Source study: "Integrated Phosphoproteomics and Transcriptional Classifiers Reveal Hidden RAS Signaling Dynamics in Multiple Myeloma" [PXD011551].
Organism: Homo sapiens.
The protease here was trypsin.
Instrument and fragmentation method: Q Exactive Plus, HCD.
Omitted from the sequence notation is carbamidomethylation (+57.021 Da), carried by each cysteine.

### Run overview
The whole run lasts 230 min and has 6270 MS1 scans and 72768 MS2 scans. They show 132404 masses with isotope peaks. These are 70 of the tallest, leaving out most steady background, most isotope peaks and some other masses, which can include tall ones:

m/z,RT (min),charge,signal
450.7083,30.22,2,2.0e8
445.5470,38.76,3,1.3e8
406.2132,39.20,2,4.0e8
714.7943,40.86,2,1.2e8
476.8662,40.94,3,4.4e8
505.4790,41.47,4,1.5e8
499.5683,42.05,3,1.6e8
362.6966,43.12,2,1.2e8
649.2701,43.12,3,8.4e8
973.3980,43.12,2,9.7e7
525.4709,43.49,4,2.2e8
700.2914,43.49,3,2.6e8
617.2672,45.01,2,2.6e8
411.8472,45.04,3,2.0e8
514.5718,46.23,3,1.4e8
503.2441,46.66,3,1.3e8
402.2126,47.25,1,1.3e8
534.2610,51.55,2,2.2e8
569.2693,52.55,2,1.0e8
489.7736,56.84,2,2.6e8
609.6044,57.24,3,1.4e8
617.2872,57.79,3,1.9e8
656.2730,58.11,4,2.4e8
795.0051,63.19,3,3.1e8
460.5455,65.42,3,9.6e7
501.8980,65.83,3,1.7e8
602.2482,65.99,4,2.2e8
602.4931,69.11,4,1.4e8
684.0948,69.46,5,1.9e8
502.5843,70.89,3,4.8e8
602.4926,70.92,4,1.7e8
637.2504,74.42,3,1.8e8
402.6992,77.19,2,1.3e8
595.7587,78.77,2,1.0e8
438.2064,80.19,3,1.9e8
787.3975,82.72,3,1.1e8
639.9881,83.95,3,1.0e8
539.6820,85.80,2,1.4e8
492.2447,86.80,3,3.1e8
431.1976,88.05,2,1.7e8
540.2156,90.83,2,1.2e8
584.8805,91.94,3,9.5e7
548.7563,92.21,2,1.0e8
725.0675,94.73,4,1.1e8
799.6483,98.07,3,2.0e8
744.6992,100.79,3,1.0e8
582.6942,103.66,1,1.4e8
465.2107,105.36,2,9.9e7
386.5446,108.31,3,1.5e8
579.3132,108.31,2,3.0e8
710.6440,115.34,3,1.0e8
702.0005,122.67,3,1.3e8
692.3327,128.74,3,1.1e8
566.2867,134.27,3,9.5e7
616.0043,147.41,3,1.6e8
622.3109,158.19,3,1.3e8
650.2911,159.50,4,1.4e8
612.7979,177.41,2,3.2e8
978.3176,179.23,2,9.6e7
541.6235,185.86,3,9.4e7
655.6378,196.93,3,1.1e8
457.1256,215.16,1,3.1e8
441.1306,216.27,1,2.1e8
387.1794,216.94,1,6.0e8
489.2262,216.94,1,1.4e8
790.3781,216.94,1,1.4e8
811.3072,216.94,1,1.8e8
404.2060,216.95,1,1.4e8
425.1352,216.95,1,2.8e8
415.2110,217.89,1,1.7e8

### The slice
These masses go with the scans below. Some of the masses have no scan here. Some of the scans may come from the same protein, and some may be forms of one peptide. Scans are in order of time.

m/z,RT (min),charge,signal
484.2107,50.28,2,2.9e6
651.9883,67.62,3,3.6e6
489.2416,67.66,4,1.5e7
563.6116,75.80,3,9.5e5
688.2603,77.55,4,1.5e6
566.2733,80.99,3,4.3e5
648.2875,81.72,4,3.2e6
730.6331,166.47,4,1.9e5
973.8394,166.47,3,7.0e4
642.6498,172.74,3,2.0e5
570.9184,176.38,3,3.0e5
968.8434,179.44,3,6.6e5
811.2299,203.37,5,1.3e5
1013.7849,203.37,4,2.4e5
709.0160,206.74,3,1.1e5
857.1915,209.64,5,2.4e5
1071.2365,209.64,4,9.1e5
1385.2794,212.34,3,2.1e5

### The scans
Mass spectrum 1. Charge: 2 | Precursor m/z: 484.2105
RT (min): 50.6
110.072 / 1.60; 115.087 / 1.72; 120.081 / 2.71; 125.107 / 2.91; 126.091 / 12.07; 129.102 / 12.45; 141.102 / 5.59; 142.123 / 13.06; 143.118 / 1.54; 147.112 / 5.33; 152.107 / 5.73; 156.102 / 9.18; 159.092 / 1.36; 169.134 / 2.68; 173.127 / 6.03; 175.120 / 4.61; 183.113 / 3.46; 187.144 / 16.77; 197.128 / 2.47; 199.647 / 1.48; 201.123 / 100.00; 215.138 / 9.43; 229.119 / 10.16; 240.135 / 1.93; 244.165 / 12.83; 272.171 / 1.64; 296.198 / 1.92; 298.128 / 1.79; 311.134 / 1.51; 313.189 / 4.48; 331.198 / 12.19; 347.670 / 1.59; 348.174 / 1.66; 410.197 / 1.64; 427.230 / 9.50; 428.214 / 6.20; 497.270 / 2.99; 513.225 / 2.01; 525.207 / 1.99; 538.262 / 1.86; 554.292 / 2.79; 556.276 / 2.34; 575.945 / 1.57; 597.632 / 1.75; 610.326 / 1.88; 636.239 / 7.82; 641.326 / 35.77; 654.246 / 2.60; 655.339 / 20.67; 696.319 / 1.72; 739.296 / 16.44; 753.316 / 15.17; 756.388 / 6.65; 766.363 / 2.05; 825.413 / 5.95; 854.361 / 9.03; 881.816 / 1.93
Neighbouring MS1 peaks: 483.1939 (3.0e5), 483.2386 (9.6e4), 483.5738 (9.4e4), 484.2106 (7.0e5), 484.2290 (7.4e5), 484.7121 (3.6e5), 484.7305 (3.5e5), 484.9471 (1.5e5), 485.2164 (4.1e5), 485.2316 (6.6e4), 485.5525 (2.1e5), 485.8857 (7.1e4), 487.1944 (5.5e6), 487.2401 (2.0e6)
Interpreted peaks: 147.112 -> y1, 331.198 -> y3, 298.128 -> y5 2+, 739.296 -> y7, 229.119 -> b2, 129.102 -> y1-H2O, 313.189 -> y3-H2O, 497.270 -> y5-H3PO4, 554.292 -> y6-H3PO4, 641.326 -> y7-H3PO4, 201.123 -> a2
Candidates, best first:
1) DISGPS[+79.9663]PSK: 80%
2) DIS[+79.9663]GPSPSK: 5%
Too few site-determining ions to place the modification firmly.

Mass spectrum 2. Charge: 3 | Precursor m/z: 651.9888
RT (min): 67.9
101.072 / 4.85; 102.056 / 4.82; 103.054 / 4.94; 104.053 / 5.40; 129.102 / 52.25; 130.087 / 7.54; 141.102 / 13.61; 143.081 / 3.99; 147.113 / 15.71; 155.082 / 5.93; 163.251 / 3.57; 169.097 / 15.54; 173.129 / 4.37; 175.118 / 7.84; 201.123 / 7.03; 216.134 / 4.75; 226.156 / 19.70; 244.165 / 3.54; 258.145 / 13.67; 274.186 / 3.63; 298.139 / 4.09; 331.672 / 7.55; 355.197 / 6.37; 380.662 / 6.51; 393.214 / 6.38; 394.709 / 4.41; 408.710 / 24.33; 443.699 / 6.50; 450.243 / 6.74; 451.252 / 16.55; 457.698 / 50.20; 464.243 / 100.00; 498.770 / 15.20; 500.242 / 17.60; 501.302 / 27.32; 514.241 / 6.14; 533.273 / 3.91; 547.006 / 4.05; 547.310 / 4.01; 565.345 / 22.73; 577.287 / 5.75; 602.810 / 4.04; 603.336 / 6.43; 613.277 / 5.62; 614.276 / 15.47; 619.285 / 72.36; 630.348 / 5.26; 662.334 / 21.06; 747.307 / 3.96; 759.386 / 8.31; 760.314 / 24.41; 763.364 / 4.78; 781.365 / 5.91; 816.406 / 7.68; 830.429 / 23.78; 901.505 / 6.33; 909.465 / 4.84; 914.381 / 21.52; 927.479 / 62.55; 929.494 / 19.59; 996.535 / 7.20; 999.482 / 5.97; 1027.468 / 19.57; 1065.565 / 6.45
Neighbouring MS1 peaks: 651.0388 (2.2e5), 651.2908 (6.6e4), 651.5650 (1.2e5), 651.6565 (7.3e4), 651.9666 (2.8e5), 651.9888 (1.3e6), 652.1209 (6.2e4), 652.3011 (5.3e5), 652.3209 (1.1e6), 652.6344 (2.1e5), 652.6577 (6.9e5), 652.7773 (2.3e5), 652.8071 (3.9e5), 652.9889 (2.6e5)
Interpreted peaks: 147.113 -> y1, 501.302 -> y4, 630.348 -> y5, 759.386 -> y6, 830.429 -> y7, 927.479 -> y8, 464.243 -> y8 2+, 760.314 -> b6, 380.662 -> b6 2+, 914.381 -> b8, 457.698 -> b8 2+, 1027.468 -> b9, 514.241 -> b9 2+, 129.102 -> y1-H2O, 130.087 -> y1-NH3, 258.145 -> y2-H2O, 909.465 -> y8-H2O, 547.310 -> b5-H3PO4, 662.334 -> b6-H3PO4, 331.672 -> b6-H3PO4 2+, 816.406 -> b8-H3PO4, 408.710 -> b8-H3PO4 2+, 929.494 -> b9-H3PO4, 999.482 -> a9, 141.102 -> internal PA-CO, 155.082 -> internal PG, 169.097 -> internal PA, 226.156 -> internal PK, 298.139 -> internal PAE, 355.197 -> internal EPK, 102.056 -> immonium E
Candidates, best first:
1) IHRAS[+79.9663]DPGLPAEEPKEK: 99%

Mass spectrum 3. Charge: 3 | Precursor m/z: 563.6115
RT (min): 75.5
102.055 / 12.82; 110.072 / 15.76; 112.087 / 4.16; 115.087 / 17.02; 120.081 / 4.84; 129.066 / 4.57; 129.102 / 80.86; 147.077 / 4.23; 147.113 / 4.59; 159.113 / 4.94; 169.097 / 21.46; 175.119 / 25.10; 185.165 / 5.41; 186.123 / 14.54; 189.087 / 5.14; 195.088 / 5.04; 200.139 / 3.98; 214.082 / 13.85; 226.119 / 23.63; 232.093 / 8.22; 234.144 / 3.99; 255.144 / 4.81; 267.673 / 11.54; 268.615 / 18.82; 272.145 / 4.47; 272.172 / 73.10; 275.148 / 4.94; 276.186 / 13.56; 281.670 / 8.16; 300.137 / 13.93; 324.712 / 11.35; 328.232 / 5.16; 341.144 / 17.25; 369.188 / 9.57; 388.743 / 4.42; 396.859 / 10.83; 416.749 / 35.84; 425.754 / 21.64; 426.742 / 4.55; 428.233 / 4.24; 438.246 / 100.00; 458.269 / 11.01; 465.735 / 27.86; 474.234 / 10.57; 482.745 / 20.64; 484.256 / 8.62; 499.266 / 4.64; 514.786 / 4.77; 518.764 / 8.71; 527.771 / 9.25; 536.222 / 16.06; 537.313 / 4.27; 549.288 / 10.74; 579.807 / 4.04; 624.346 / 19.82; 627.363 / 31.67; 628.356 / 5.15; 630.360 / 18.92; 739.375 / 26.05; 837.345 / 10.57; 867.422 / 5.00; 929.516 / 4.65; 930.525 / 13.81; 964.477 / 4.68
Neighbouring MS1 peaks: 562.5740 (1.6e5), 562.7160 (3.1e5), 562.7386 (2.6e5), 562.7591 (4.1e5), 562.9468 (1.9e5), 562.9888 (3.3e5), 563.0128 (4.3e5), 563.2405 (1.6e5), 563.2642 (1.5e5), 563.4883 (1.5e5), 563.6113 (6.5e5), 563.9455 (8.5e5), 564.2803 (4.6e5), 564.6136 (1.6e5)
Interpreted peaks: 175.119 -> y1, 272.172 -> y2, 536.222 -> y4, 268.615 -> y4 2+, 837.345 -> y7, 200.139 -> b2, 328.232 -> b3, 627.363 -> b6, 426.742 -> b8 2+, 484.256 -> b9 2+, 527.771 -> b10 2+, 255.144 -> y2-NH3, 438.246 -> y4-H3PO4, 537.313 -> y5-H3PO4, 624.346 -> y6-H3PO4, 739.375 -> y7-H3PO4, 964.477 -> y9-H3PO4, 482.745 -> y9-H3PO4 2+, 518.764 -> b10-H2O 2+, 169.097 -> internal PA, 226.119 -> internal PQ, 300.137 -> internal PAM, 341.144 -> internal PQD, 428.233 -> internal KPAM, 112.087 -> immonium R-NH3
Candidates, best first:
1) KAKPAMPQDSVPS[+79.9663]PR: 99%

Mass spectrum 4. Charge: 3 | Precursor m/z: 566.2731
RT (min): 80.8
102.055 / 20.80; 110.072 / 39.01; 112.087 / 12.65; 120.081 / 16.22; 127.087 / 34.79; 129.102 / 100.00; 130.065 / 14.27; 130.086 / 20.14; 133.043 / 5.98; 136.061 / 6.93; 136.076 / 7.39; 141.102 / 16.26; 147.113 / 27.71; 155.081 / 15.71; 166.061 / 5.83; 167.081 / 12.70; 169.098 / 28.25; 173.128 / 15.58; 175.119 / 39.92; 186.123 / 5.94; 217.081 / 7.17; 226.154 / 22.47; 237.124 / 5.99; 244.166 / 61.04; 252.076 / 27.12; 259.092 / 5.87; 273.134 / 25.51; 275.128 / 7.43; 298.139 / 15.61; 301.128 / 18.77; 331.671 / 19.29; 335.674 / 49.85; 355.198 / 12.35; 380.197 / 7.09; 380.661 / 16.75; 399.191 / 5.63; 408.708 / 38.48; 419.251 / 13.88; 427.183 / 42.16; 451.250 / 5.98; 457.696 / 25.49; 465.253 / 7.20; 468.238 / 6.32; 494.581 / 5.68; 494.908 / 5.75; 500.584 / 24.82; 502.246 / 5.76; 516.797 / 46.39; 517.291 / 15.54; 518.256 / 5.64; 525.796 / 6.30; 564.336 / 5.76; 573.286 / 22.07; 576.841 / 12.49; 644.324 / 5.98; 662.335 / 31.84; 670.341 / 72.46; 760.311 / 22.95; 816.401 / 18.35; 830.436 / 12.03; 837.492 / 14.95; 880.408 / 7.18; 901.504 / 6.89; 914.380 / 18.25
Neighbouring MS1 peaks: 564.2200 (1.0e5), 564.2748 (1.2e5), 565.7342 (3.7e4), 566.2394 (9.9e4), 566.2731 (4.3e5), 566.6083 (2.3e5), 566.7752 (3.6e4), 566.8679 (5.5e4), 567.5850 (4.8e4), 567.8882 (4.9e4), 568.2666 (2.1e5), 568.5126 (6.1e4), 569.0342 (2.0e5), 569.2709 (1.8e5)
Compared with scan 2, the neutral mass is about 257.15 Da lighter. The peaks in common include that scan's b6, b6 2+, b8, b8 2+ and y1. Shifted by that mass, divided by the ion's charge: that scan's y6 to 502.246 (y4 here), y7 to 573.286 (y5 here), y8 to 670.341 (y6 here), y8 2+ to 335.674 (y6 2+ here).
Interpreted peaks: 147.113 -> y1, 244.166 -> y2, 502.246 -> y4, 573.286 -> y5, 670.341 -> y6, 335.674 -> y6 2+, 760.311 -> b6, 380.661 -> b6 2+, 914.380 -> b8, 457.696 -> b8 2+, 129.102 -> y1-H2O, 130.086 -> y1-NH3, 226.154 -> y2-H2O, 355.198 -> y3-H2O, 518.256 -> y10-NH3 2+, 662.335 -> b6-H3PO4, 331.671 -> b6-H3PO4 2+, 380.197 -> b7-H3PO4 2+, 816.401 -> b8-H3PO4, 408.708 -> b8-H3PO4 2+, 465.253 -> b9-H3PO4 2+, 127.087 -> internal PG-CO, 141.102 -> internal PA-CO, 155.081 -> internal PG, 169.098 -> internal PA, 259.092 -> internal EE, 298.139 -> internal PAE, 427.183 -> internal PAEE, 102.055 -> immonium E, 110.072 -> immonium H, 112.087 -> immonium R-NH3
Candidates, best first:
1) IHRAS[+79.9663]DPGLPAEEPK: 99%

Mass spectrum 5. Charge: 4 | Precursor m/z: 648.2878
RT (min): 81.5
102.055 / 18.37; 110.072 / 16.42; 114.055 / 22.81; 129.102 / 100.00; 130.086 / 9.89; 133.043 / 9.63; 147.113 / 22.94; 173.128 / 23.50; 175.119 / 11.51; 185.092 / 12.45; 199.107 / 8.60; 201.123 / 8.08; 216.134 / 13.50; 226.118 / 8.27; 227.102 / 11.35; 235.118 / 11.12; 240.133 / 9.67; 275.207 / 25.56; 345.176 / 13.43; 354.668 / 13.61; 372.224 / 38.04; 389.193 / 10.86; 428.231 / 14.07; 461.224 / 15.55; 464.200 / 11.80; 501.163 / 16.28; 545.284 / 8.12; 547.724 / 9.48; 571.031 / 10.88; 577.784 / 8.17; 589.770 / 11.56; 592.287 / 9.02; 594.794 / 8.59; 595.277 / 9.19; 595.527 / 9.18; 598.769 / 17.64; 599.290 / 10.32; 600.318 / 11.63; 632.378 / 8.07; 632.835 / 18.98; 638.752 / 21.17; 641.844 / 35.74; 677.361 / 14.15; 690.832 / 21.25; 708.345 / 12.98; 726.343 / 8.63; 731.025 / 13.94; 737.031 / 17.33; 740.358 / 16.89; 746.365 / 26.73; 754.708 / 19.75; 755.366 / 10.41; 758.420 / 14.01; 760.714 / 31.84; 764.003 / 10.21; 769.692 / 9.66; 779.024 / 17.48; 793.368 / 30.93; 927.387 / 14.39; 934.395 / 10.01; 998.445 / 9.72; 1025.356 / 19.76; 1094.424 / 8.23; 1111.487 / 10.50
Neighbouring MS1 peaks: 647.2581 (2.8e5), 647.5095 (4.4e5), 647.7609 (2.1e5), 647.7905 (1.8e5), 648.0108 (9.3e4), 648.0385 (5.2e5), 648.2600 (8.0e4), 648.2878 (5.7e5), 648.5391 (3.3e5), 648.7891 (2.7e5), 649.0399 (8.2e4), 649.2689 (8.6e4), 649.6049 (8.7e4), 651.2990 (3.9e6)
Interpreted peaks: no ion series assigned
Candidates, best first: unknown

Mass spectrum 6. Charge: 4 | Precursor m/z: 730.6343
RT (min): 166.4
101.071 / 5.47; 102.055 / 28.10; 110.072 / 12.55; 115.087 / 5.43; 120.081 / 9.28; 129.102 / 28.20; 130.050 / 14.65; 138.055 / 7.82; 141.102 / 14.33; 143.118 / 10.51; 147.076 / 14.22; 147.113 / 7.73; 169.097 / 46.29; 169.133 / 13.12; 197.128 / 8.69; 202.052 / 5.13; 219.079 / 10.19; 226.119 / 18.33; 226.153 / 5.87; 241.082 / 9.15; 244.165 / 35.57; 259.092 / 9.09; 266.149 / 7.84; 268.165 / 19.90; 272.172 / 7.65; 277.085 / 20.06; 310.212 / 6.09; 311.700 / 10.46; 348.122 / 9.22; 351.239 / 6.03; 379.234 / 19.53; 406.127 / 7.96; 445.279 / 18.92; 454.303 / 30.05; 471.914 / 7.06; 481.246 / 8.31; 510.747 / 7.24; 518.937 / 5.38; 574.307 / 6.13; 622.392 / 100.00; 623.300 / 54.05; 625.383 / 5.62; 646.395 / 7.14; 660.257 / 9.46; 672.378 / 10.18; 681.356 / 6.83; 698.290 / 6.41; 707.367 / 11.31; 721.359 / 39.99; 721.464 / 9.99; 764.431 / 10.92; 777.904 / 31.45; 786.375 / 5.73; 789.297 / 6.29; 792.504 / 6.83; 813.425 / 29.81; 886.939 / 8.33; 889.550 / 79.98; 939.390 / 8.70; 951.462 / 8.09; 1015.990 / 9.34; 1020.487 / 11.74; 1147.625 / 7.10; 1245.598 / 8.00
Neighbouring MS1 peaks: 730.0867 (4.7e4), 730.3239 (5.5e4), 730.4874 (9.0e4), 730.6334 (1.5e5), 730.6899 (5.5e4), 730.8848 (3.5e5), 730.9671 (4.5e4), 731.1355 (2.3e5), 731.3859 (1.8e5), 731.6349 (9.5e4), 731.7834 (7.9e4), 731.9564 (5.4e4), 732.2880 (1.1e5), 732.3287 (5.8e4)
Interpreted peaks: 147.113 -> y1, 244.165 -> y2, 454.303 -> y4, 622.392 -> y6, 311.700 -> y6 2+, 721.464 -> y7, 792.504 -> y8, 889.550 -> y9, 445.279 -> y9 2+, 1147.625 -> y11, 1020.487 -> b9, 510.747 -> b9 2+, 1245.598 -> b11, 623.300 -> b11 2+, 721.359 -> b13 2+, 481.246 -> b13 3+, 777.904 -> b14 2+, 518.937 -> b14 3+, 813.425 -> b15 2+, 886.939 -> b16 2+, 951.462 -> b17 2+, 1015.990 -> b18 2+, 129.102 -> y1-H2O, 226.153 -> y2-H2O, 625.383 -> b6-H3PO4, 672.378 -> b13-H3PO4 2+, 764.431 -> b15-H3PO4 2+, 143.118 -> a2, 141.102 -> internal AP-CO, 169.097 -> internal AP, 169.133 -> internal PV-CO, 197.128 -> internal PV, 219.079 -> internal AM[+15.9949], 226.119 -> internal PQ, 241.082 -> internal EE-H2O, 259.092 -> internal EE, 266.149 -> internal PAP, 268.165 -> internal PAV, 277.085 -> internal M[+15.9949]E, 310.212 -> internal PVI, 348.122 -> internal AM[+15.9949]E, 379.234 -> internal PAPL, 406.127 -> internal M[+15.9949]EE, 101.071 -> immonium Q, 102.055 -> immonium E
Candidates, best first:
1) AVTKRS[+79.9663]PEAPQPVIAM[+15.9949]EEPAVPAPLPK: 85%
2) AVT[+79.9663]KRSPEAPQPVIAM[+15.9949]EEPAVPAPLPK: 15%
Too few site-determining ions to place the modification firmly.

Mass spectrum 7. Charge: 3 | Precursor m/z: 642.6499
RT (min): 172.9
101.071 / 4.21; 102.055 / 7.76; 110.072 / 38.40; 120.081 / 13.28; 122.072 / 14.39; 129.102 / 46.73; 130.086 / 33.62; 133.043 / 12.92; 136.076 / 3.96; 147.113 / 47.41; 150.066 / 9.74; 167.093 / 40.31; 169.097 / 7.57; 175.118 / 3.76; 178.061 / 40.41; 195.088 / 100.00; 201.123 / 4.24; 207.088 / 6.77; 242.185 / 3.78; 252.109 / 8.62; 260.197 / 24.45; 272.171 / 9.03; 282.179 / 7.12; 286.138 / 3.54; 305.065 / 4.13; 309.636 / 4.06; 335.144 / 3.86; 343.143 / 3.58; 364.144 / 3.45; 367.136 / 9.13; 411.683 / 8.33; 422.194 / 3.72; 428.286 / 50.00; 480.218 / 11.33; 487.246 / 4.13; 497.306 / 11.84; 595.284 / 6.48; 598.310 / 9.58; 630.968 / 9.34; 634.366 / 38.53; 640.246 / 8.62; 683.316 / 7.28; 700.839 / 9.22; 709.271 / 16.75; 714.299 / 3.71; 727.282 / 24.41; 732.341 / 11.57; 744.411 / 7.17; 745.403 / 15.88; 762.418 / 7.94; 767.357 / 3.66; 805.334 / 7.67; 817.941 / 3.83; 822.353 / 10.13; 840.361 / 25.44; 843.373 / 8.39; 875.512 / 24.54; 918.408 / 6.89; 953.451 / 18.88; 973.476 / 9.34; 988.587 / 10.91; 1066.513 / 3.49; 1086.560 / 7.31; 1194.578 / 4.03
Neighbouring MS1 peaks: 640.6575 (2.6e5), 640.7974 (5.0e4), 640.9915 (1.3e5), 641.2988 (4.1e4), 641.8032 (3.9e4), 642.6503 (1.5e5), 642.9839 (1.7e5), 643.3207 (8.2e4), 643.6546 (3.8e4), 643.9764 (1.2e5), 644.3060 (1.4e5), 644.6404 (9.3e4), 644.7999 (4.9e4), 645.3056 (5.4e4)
Interpreted peaks: 147.113 -> y1, 260.197 -> y2, 428.286 -> y4, 595.284 -> y5, 732.341 -> y6, 973.476 -> y8, 487.246 -> y8 2+, 1086.560 -> y9, 195.088 -> b2, 252.109 -> b3, 367.136 -> b4, 480.218 -> b5, 640.246 -> b6, 727.282 -> b7, 364.144 -> b7 2+, 840.361 -> b8, 953.451 -> b9, 1194.578 -> b11, 129.102 -> y1-H2O, 130.086 -> y1-NH3, 242.185 -> y2-H2O, 497.306 -> y5-H3PO4, 634.366 -> y6-H3PO4, 762.418 -> y7-H3PO4, 843.373 -> y7-NH3, 422.194 -> y7-NH3 2+, 875.512 -> y8-H3PO4, 988.587 -> y9-H3PO4, 709.271 -> b7-H2O, 822.353 -> b8-H2O, 411.683 -> b8-H2O 2+, 700.839 -> b13-H3PO4 2+, 167.093 -> a2, 169.097 -> internal PA, 201.123 -> internal SL, 282.179 -> internal PAL, 286.138 -> internal GDI, 305.065 -> internal HS[+79.9663], 101.071 -> immonium Q, 110.072 -> immonium H, 133.043 -> immonium C(cam)
Candidates, best first:
1) GHGDICSLLLQHS[+79.9663]PALK: 99%

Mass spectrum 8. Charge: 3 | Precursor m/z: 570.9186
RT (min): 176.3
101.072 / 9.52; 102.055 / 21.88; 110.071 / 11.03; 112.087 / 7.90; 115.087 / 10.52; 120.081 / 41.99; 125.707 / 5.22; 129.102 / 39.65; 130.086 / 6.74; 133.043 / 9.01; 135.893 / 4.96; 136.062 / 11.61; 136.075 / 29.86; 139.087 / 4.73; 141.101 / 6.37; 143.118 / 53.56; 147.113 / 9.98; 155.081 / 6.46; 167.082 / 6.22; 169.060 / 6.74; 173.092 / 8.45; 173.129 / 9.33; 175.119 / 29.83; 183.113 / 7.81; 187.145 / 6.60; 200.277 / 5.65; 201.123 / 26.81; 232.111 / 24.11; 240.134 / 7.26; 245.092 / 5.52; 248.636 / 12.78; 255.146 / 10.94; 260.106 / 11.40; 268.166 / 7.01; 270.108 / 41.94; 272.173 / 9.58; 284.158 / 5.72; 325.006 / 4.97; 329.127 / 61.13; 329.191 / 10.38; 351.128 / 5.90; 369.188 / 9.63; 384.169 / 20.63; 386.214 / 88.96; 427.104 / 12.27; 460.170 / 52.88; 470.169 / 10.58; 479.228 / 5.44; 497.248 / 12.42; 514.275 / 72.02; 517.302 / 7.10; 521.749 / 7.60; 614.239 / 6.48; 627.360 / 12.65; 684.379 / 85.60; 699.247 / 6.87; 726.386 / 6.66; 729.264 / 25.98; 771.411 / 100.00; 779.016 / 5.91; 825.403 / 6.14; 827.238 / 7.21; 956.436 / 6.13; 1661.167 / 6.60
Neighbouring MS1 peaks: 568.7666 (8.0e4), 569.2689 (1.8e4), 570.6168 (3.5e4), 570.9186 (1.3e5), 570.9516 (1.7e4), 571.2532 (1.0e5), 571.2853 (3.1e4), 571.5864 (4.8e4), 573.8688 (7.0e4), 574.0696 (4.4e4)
Interpreted peaks: 175.119 -> y1, 272.173 -> y2, 329.191 -> y3, 386.214 -> y4, 514.275 -> y5, 627.360 -> y6, 684.379 -> y7, 771.411 -> y8, 260.106 -> b2, 427.104 -> b3, 827.238 -> b7, 255.146 -> y2-NH3, 369.188 -> y4-NH3, 497.248 -> y5-NH3, 329.127 -> b3-H3PO4, 460.170 -> b4-H3PO4, 614.239 -> b6-H3PO4, 729.264 -> b7-H3PO4, 133.043 -> a1, 232.111 -> a2, 155.081 -> internal PG, 173.129 -> internal IS-CO, 183.113 -> internal IS-H2O, 201.123 -> internal IS, 270.108 -> internal PGD, 101.072 -> immonium Q, 112.087 -> immonium R-NH3
Candidates, best first:
1) CVS[+79.9663]MPGDISGLQGGPR: 99%

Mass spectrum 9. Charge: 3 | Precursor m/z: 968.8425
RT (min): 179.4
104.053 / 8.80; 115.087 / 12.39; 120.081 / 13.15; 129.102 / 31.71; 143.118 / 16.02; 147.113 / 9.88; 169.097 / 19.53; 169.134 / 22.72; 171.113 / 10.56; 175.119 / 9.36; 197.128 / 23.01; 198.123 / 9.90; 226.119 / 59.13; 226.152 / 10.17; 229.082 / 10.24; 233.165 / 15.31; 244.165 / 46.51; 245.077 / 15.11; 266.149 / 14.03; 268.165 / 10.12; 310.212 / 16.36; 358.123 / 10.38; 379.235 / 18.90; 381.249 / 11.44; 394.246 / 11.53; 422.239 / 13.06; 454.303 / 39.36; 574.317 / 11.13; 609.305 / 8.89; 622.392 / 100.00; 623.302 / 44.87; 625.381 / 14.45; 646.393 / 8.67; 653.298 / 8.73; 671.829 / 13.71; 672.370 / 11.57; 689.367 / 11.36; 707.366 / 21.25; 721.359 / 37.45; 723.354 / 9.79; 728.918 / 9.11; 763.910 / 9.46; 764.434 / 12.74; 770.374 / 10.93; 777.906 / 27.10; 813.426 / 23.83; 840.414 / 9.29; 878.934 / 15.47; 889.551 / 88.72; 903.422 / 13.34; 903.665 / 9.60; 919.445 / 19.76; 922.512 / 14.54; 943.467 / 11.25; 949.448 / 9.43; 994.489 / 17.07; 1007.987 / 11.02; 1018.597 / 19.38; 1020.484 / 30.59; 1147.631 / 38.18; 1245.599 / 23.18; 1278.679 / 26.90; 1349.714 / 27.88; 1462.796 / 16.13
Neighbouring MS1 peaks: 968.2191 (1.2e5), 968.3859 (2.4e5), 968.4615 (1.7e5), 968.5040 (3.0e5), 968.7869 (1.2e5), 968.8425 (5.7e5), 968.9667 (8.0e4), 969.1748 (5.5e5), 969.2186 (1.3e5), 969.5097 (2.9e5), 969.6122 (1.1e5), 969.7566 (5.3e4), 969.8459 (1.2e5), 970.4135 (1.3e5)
Interpreted peaks: 147.113 -> y1, 244.165 -> y2, 454.303 -> y4, 622.392 -> y6, 889.551 -> y9, 1018.597 -> y10, 1147.631 -> y11, 574.317 -> y11 2+, 1278.679 -> y12, 1349.714 -> y13, 1462.796 -> y14, 171.113 -> b2, 723.354 -> b6, 949.448 -> b8, 1020.484 -> b9, 1245.599 -> b11, 623.302 -> b11 2+, 671.829 -> b12 2+, 721.359 -> b13 2+, 777.906 -> b14 2+, 813.426 -> b15 2+, 943.467 -> b17 2+, 1007.987 -> b18 2+, 129.102 -> y1-H2O, 625.381 -> b6-H3PO4, 922.512 -> b9-H3PO4, 672.370 -> b13-H3PO4 2+, 728.918 -> b14-H3PO4 2+, 764.434 -> b15-H3PO4 2+, 143.118 -> a2, 169.097 -> internal AP, 169.134 -> internal PV-CO, 197.128 -> internal PV, 198.123 -> internal PQ-CO, 226.119 -> internal PQ, 266.149 -> internal PAP, 268.165 -> internal PAV, 310.212 -> internal PVI, 379.235 -> internal PAPL, 381.249 -> internal PVIA, 422.239 -> internal PQPV, 104.053 -> immonium M
Candidates, best first:
1) AVTKRS[+79.9663]PEAPQPVIAMEEPAVPAPLPK as its M+1 isotope: 85%
2) AVT[+79.9663]KRSPEAPQPVIAMEEPAVPAPLPK as its M+1 isotope: 15%
Too few site-determining ions to place the modification firmly.

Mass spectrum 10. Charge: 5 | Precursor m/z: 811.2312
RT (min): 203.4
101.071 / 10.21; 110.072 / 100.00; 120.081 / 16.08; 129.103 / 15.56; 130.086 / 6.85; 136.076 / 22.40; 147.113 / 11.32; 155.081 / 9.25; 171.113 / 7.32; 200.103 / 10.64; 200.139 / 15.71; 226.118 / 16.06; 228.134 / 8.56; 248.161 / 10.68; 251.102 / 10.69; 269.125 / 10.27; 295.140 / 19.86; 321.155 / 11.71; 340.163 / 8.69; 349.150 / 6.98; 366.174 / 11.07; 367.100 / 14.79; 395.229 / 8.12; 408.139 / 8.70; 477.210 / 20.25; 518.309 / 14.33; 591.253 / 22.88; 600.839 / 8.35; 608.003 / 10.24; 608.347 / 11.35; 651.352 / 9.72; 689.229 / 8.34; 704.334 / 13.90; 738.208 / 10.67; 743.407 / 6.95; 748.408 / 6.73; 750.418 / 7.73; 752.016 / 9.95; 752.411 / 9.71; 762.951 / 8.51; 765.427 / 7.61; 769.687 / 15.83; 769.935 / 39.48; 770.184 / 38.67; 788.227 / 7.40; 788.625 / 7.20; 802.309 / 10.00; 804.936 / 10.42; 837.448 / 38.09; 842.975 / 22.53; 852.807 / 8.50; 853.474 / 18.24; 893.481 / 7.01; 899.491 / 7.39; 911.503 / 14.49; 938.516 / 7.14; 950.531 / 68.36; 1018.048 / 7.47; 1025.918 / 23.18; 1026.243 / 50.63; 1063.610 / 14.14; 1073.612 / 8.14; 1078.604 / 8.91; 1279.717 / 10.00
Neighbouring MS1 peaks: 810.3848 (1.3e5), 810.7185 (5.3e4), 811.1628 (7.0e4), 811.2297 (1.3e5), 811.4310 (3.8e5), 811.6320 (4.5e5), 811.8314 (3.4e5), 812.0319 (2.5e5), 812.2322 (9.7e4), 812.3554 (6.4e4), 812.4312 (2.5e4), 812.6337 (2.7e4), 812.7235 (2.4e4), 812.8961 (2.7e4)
Interpreted peaks: 147.113 -> y1, 248.161 -> y2, 395.229 -> y3, 651.352 -> y5, 750.418 -> y6, 837.448 -> y7, 950.531 -> y8, 1063.610 -> y9, 600.839 -> y10 2+, 842.975 -> y15 2+, 911.503 -> y16 2+, 608.003 -> y16 3+, 1279.717 -> y23 2+, 853.474 -> y23 3+, 1025.918 -> y28 3+, 1078.604 -> y30 3+, 200.103 -> b2, 367.100 -> b3, 129.103 -> y1-H2O, 130.086 -> y1-NH3, 269.125 -> b3-H3PO4, 366.174 -> b4-H3PO4, 689.229 -> b6-NH3, 802.309 -> b7-NH3, 101.071 -> a1, 155.081 -> internal PG, 171.113 -> internal LG, 200.139 -> internal NL-CO, 226.118 -> internal PQ, 228.134 -> internal NL, 340.163 -> internal PQN, 518.309 -> internal PGLLH, 110.072 -> immonium H, 120.081 -> immonium F
Candidates, best first:
1) QAS[+79.9663]PQNLGTPGLLHPQTSPLLHSLVGQHILSVQQFTK: 90%

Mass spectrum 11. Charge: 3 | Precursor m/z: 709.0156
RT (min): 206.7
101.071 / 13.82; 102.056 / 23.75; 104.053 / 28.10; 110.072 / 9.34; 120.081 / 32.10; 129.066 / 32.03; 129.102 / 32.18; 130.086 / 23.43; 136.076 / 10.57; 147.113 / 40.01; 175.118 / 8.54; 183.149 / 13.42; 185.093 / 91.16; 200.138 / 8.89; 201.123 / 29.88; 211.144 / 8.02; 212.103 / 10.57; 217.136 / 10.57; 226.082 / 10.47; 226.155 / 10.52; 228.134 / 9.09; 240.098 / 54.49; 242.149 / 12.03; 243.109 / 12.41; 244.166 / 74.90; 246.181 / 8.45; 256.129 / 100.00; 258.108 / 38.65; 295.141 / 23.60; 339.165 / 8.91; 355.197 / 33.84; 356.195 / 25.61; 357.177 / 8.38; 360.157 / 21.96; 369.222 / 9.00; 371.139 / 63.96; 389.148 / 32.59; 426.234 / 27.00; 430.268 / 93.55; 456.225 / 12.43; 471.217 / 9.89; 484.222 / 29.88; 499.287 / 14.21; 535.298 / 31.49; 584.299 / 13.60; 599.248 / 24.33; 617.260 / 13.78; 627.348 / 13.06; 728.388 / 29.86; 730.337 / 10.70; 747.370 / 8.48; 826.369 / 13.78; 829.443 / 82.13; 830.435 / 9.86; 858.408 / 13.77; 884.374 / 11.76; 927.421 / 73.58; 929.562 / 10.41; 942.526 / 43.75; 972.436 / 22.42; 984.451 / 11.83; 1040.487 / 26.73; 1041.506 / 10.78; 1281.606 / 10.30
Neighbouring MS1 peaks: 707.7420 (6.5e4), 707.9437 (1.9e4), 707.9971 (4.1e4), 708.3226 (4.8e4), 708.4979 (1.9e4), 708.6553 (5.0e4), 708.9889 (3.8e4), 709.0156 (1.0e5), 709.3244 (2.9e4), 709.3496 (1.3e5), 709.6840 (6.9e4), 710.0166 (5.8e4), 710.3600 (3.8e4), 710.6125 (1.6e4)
Interpreted peaks: 147.113 -> y1, 246.181 -> y2, 430.268 -> y4, 826.369 -> y7, 927.421 -> y8, 1040.487 -> y9, 258.108 -> b2, 389.148 -> b3, 617.260 -> b5, 730.337 -> b6, 858.408 -> b7, 972.436 -> b8, 129.102 -> y1-H2O, 130.086 -> y1-NH3, 499.287 -> y5-H3PO4, 627.348 -> y6-H3PO4, 728.388 -> y7-H3PO4, 829.443 -> y8-H3PO4, 942.526 -> y9-H3PO4, 240.098 -> b2-H2O, 371.139 -> b3-H2O, 484.222 -> b4-H2O, 599.248 -> b5-H2O, 102.056 -> a1, 185.093 -> internal PS, 200.138 -> internal NL-CO, 228.134 -> internal NL, 242.149 -> internal LQ, 243.109 -> internal QN, 356.195 -> internal LQN, 357.177 -> internal DLQ, 360.157 -> internal MID, 471.217 -> internal DLQN, 101.071 -> immonium Q, 104.053 -> immonium M
Candidates, best first:
1) EQMIDLQNLLTTQS[+79.9663]PSVK: 98%

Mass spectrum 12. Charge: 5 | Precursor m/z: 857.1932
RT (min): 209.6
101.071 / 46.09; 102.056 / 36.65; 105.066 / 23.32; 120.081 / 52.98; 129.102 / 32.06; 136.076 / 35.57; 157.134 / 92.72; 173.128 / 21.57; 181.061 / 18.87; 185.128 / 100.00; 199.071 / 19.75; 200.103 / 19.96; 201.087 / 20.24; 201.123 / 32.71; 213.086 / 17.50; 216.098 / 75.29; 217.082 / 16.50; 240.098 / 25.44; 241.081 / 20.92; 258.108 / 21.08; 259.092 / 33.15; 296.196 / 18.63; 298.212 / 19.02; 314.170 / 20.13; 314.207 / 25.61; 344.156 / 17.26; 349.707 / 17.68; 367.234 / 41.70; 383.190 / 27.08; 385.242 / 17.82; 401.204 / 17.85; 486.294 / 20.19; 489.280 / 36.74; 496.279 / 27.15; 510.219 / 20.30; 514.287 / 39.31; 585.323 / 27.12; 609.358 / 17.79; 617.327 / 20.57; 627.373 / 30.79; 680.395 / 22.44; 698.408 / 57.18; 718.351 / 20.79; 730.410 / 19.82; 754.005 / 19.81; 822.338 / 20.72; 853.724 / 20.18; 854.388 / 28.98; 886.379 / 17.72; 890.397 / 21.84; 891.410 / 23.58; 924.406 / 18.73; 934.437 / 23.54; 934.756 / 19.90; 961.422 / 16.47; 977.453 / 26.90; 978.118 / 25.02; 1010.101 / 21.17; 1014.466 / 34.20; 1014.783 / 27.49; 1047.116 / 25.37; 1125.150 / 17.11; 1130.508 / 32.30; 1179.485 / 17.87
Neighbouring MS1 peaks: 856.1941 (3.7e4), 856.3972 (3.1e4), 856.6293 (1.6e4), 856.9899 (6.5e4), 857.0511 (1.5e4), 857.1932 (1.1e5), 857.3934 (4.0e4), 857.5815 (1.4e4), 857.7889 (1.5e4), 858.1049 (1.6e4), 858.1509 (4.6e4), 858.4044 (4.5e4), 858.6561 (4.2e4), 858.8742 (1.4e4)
Interpreted peaks: 489.280 -> y4, 718.351 -> y6, 890.397 -> y8, 510.219 -> y9 2+, 185.128 -> b2, 314.170 -> b3, 401.204 -> b4, 514.287 -> b5, 627.373 -> b6, 698.408 -> b7, 129.102 -> y1-H2O, 1179.485 -> y20-H3PO4 2+, 383.190 -> b4-H2O, 496.279 -> b5-H2O, 609.358 -> b6-H2O, 680.395 -> b7-H2O, 157.134 -> a2, 486.294 -> a5, 296.196 -> internal SLL-H2O, 298.212 -> internal LLA, 314.207 -> internal SLL, 344.156 -> internal SQQ, 385.242 -> internal SLLA, 617.327 -> internal PKDYL, 730.410 -> internal PKDYLL, 101.071 -> immonium Q, 102.056 -> immonium E, 136.076 -> immonium Y
Candidates, best first:
1) LAESLLALSQQEELADLPKDYLLS[+79.9663]ES[+79.9663]EDEGDNDGERK as its M+2 isotope: 40%
2) LAESLLALSQQEELADLPKDY[+79.9663]LLS[+79.9663]ESEDEGDNDGERK as its M+2 isotope: 20%
3) LAESLLALSQQEELADLPKDY[+79.9663]LLSES[+79.9663]EDEGDNDGERK as its M+2 isotope: 10%
4) LAESLLALS[+79.9663]QQEELADLPKDYLLS[+79.9663]ESEDEGDNDGERK as its M+2 isotope: 5%
Too few site-determining ions to place the modification firmly.

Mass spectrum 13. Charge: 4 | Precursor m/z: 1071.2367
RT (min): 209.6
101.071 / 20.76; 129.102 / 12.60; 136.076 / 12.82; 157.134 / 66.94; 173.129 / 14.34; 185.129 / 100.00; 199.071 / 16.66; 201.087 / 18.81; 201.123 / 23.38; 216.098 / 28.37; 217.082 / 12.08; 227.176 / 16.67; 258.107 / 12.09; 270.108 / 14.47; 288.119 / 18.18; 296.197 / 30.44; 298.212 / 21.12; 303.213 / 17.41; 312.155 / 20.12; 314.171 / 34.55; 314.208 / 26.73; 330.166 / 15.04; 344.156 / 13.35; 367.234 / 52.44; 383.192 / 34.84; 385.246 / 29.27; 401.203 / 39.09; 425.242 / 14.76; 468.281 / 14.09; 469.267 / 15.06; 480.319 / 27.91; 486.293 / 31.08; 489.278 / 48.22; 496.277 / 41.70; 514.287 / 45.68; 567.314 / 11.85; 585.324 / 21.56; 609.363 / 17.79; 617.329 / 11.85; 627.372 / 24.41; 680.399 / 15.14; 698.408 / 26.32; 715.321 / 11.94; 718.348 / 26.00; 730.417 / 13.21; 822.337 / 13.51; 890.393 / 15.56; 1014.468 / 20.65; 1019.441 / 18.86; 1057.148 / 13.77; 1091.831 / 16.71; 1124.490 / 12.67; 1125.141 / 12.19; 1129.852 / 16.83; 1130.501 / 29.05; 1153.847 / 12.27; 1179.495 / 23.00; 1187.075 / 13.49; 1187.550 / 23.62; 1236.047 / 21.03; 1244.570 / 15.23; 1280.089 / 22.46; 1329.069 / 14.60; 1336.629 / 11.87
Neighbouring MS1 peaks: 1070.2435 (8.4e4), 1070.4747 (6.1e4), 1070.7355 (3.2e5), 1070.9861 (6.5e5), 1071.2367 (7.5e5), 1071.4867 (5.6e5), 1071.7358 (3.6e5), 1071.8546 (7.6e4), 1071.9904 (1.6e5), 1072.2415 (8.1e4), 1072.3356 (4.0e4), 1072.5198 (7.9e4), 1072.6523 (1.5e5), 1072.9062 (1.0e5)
Interpreted peaks: 303.213 -> y2, 489.278 -> y4, 718.348 -> y6, 890.393 -> y8, 1019.441 -> y9, 185.129 -> b2, 314.171 -> b3, 401.203 -> b4, 514.287 -> b5, 627.372 -> b6, 698.408 -> b7, 129.102 -> y1-H2O, 1179.495 -> y20-H3PO4 2+, 1329.069 -> y23-H3PO4 2+, 383.192 -> b4-H2O, 496.277 -> b5-H2O, 609.363 -> b6-H2O, 680.399 -> b7-H2O, 157.134 -> a2, 486.293 -> a5, 173.129 -> internal SL-CO, 199.071 -> internal ES-H2O, 201.087 -> internal AE, 201.123 -> internal SL, 216.098 -> internal SQ, 217.082 -> internal ES, 227.176 -> internal LL, 258.107 -> internal QE, 270.108 -> internal AES-H2O, 288.119 -> internal AES, 296.197 -> internal SLL-H2O, 298.212 -> internal LLA, 312.155 -> internal ESL-H2O, 314.208 -> internal SLL, 330.166 -> internal ESL, 344.156 -> internal SQQ, 385.246 -> internal SLLA, 617.329 -> internal PKDYL, 730.417 -> internal PKDYLL, 101.071 -> immonium Q, 136.076 -> immonium Y
Candidates, best first:
1) LAESLLALSQQEELADLPKDYLLS[+79.9663]ES[+79.9663]EDEGDNDGERK as its M+2 isotope: 50%
2) LAESLLALSQQEELADLPKDY[+79.9663]LLS[+79.9663]ESEDEGDNDGERK as its M+2 isotope: 20%
3) LAESLLALSQQEELADLPKDY[+79.9663]LLSES[+79.9663]EDEGDNDGERK as its M+2 isotope: 15%
Too few site-determining ions to place the modification firmly.

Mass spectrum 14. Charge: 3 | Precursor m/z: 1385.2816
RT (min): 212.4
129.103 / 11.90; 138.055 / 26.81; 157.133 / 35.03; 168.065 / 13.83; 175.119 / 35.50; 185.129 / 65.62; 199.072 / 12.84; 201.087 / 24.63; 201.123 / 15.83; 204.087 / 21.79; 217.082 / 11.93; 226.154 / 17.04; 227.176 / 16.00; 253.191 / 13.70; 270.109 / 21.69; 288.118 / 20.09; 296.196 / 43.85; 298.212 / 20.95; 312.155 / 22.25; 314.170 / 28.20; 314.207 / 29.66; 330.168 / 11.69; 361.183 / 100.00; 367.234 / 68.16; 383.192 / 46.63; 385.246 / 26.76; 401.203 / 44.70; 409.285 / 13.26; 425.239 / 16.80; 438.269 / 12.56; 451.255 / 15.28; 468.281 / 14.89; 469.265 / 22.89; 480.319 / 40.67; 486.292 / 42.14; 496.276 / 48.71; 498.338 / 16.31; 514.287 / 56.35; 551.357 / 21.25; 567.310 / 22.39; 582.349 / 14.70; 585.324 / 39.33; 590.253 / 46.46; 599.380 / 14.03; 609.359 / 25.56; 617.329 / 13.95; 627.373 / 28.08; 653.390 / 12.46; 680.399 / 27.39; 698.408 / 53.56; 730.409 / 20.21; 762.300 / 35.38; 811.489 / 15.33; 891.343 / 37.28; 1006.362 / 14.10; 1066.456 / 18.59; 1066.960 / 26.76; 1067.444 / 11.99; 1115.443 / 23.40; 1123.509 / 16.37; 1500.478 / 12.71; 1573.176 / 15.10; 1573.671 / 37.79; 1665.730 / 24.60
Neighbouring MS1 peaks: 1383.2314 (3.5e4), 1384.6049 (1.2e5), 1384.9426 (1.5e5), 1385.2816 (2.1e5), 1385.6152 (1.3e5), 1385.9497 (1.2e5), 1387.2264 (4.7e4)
Interpreted peaks: 175.119 -> y1, 361.183 -> y3, 590.253 -> y5, 762.300 -> y7, 891.343 -> y8, 1006.362 -> y9, 185.129 -> b2, 314.170 -> b3, 401.203 -> b4, 514.287 -> b5, 627.373 -> b6, 698.408 -> b7, 811.489 -> b8, 1500.478 -> y13-H3PO4, 1115.443 -> y19-H3PO4 2+, 383.192 -> b4-H2O, 496.276 -> b5-H2O, 609.359 -> b6-H2O, 680.399 -> b7-H2O, 157.133 -> a2, 486.292 -> a5, 599.380 -> a6, 199.072 -> internal ES-H2O, 201.087 -> internal AE, 201.123 -> internal SL, 217.082 -> internal ES, 226.154 -> internal PK, 227.176 -> internal LL, 270.109 -> internal AES-H2O, 288.118 -> internal AES, 296.196 -> internal SLL-H2O, 298.212 -> internal LLA, 312.155 -> internal ESL-H2O, 314.207 -> internal SLL, 330.168 -> internal ESL, 385.246 -> internal SLLA, 617.329 -> internal PKDYL, 730.409 -> internal PKDYLL
Candidates, best first:
1) LAESLLALSQQEELADLPKDYLLS[+79.9663]ES[+79.9663]EDEGDNDGER as its M+2 isotope: 85%

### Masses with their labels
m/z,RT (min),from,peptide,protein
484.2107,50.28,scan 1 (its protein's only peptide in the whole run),DISGPS[+79.9663]PSK (site uncertain),APIP (rests on one peptide)
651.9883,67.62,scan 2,IHRAS[+79.9663]DPGLPAEEPKEK,CAD
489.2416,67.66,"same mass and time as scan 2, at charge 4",IHRAS[+79.9663]DPGLPAEEPKEK,CAD
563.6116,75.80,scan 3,KAKPAMPQDSVPS[+79.9663]PR,ACLY
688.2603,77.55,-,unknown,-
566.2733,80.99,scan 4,IHRAS[+79.9663]DPGLPAEEPK,CAD
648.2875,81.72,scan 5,unknown,-
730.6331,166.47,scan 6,AVTKRS[+79.9663]PEAPQPVIAM[+15.9949]EEPAVPAPLPK (site uncertain),HCLS1
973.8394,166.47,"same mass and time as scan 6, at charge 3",AVTKRS[+79.9663]PEAPQPVIAM[+15.9949]EEPAVPAPLPK (site uncertain),HCLS1
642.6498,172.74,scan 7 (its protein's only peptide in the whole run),GHGDICSLLLQHS[+79.9663]PALK,ANKRD39 (rests on one peptide)
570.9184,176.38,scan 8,CVS[+79.9663]MPGDISGLQGGPR,PNPLA6
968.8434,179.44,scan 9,AVTKRS[+79.9663]PEAPQPVIAMEEPAVPAPLPK as its M+1 isotope (site uncertain),HCLS1
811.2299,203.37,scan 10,QAS[+79.9663]PQNLGTPGLLHPQTSPLLHSLVGQHILSVQQFTK,CAD
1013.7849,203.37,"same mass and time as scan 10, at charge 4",QAS[+79.9663]PQNLGTPGLLHPQTSPLLHSLVGQHILSVQQFTK,CAD
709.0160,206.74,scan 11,EQMIDLQNLLTTQS[+79.9663]PSVK,UTP14A
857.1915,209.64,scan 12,LAESLLALSQQEELADLPKDYLLS[+79.9663]ES[+79.9663]EDEGDNDGERK as its M+2 isotope (only a guess),"UTP14A, if the peptide is right"
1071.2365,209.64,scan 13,LAESLLALSQQEELADLPKDYLLS[+79.9663]ES[+79.9663]EDEGDNDGERK as its M+2 isotope (site uncertain),UTP14A
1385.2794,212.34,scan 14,LAESLLALSQQEELADLPKDYLLS[+79.9663]ES[+79.9663]EDEGDNDGER as its M+2 isotope,UTP14A

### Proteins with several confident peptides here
- Scans 2, 4 and 10: 3 peptides of Multifunctional protein CAD (CAD, P27708). These scans cover residues 1855-1871 and 1898-1934 of its 2225 residues.
- Scans 11, 13 and 14: 3 peptides of U3 small nucleolar RNA-associated protein 14 homolog A (UTP14A, Q9BVJ6). These scans cover residues 6-42 and 556-573 of its 771 residues. Scan 12 may belong here too.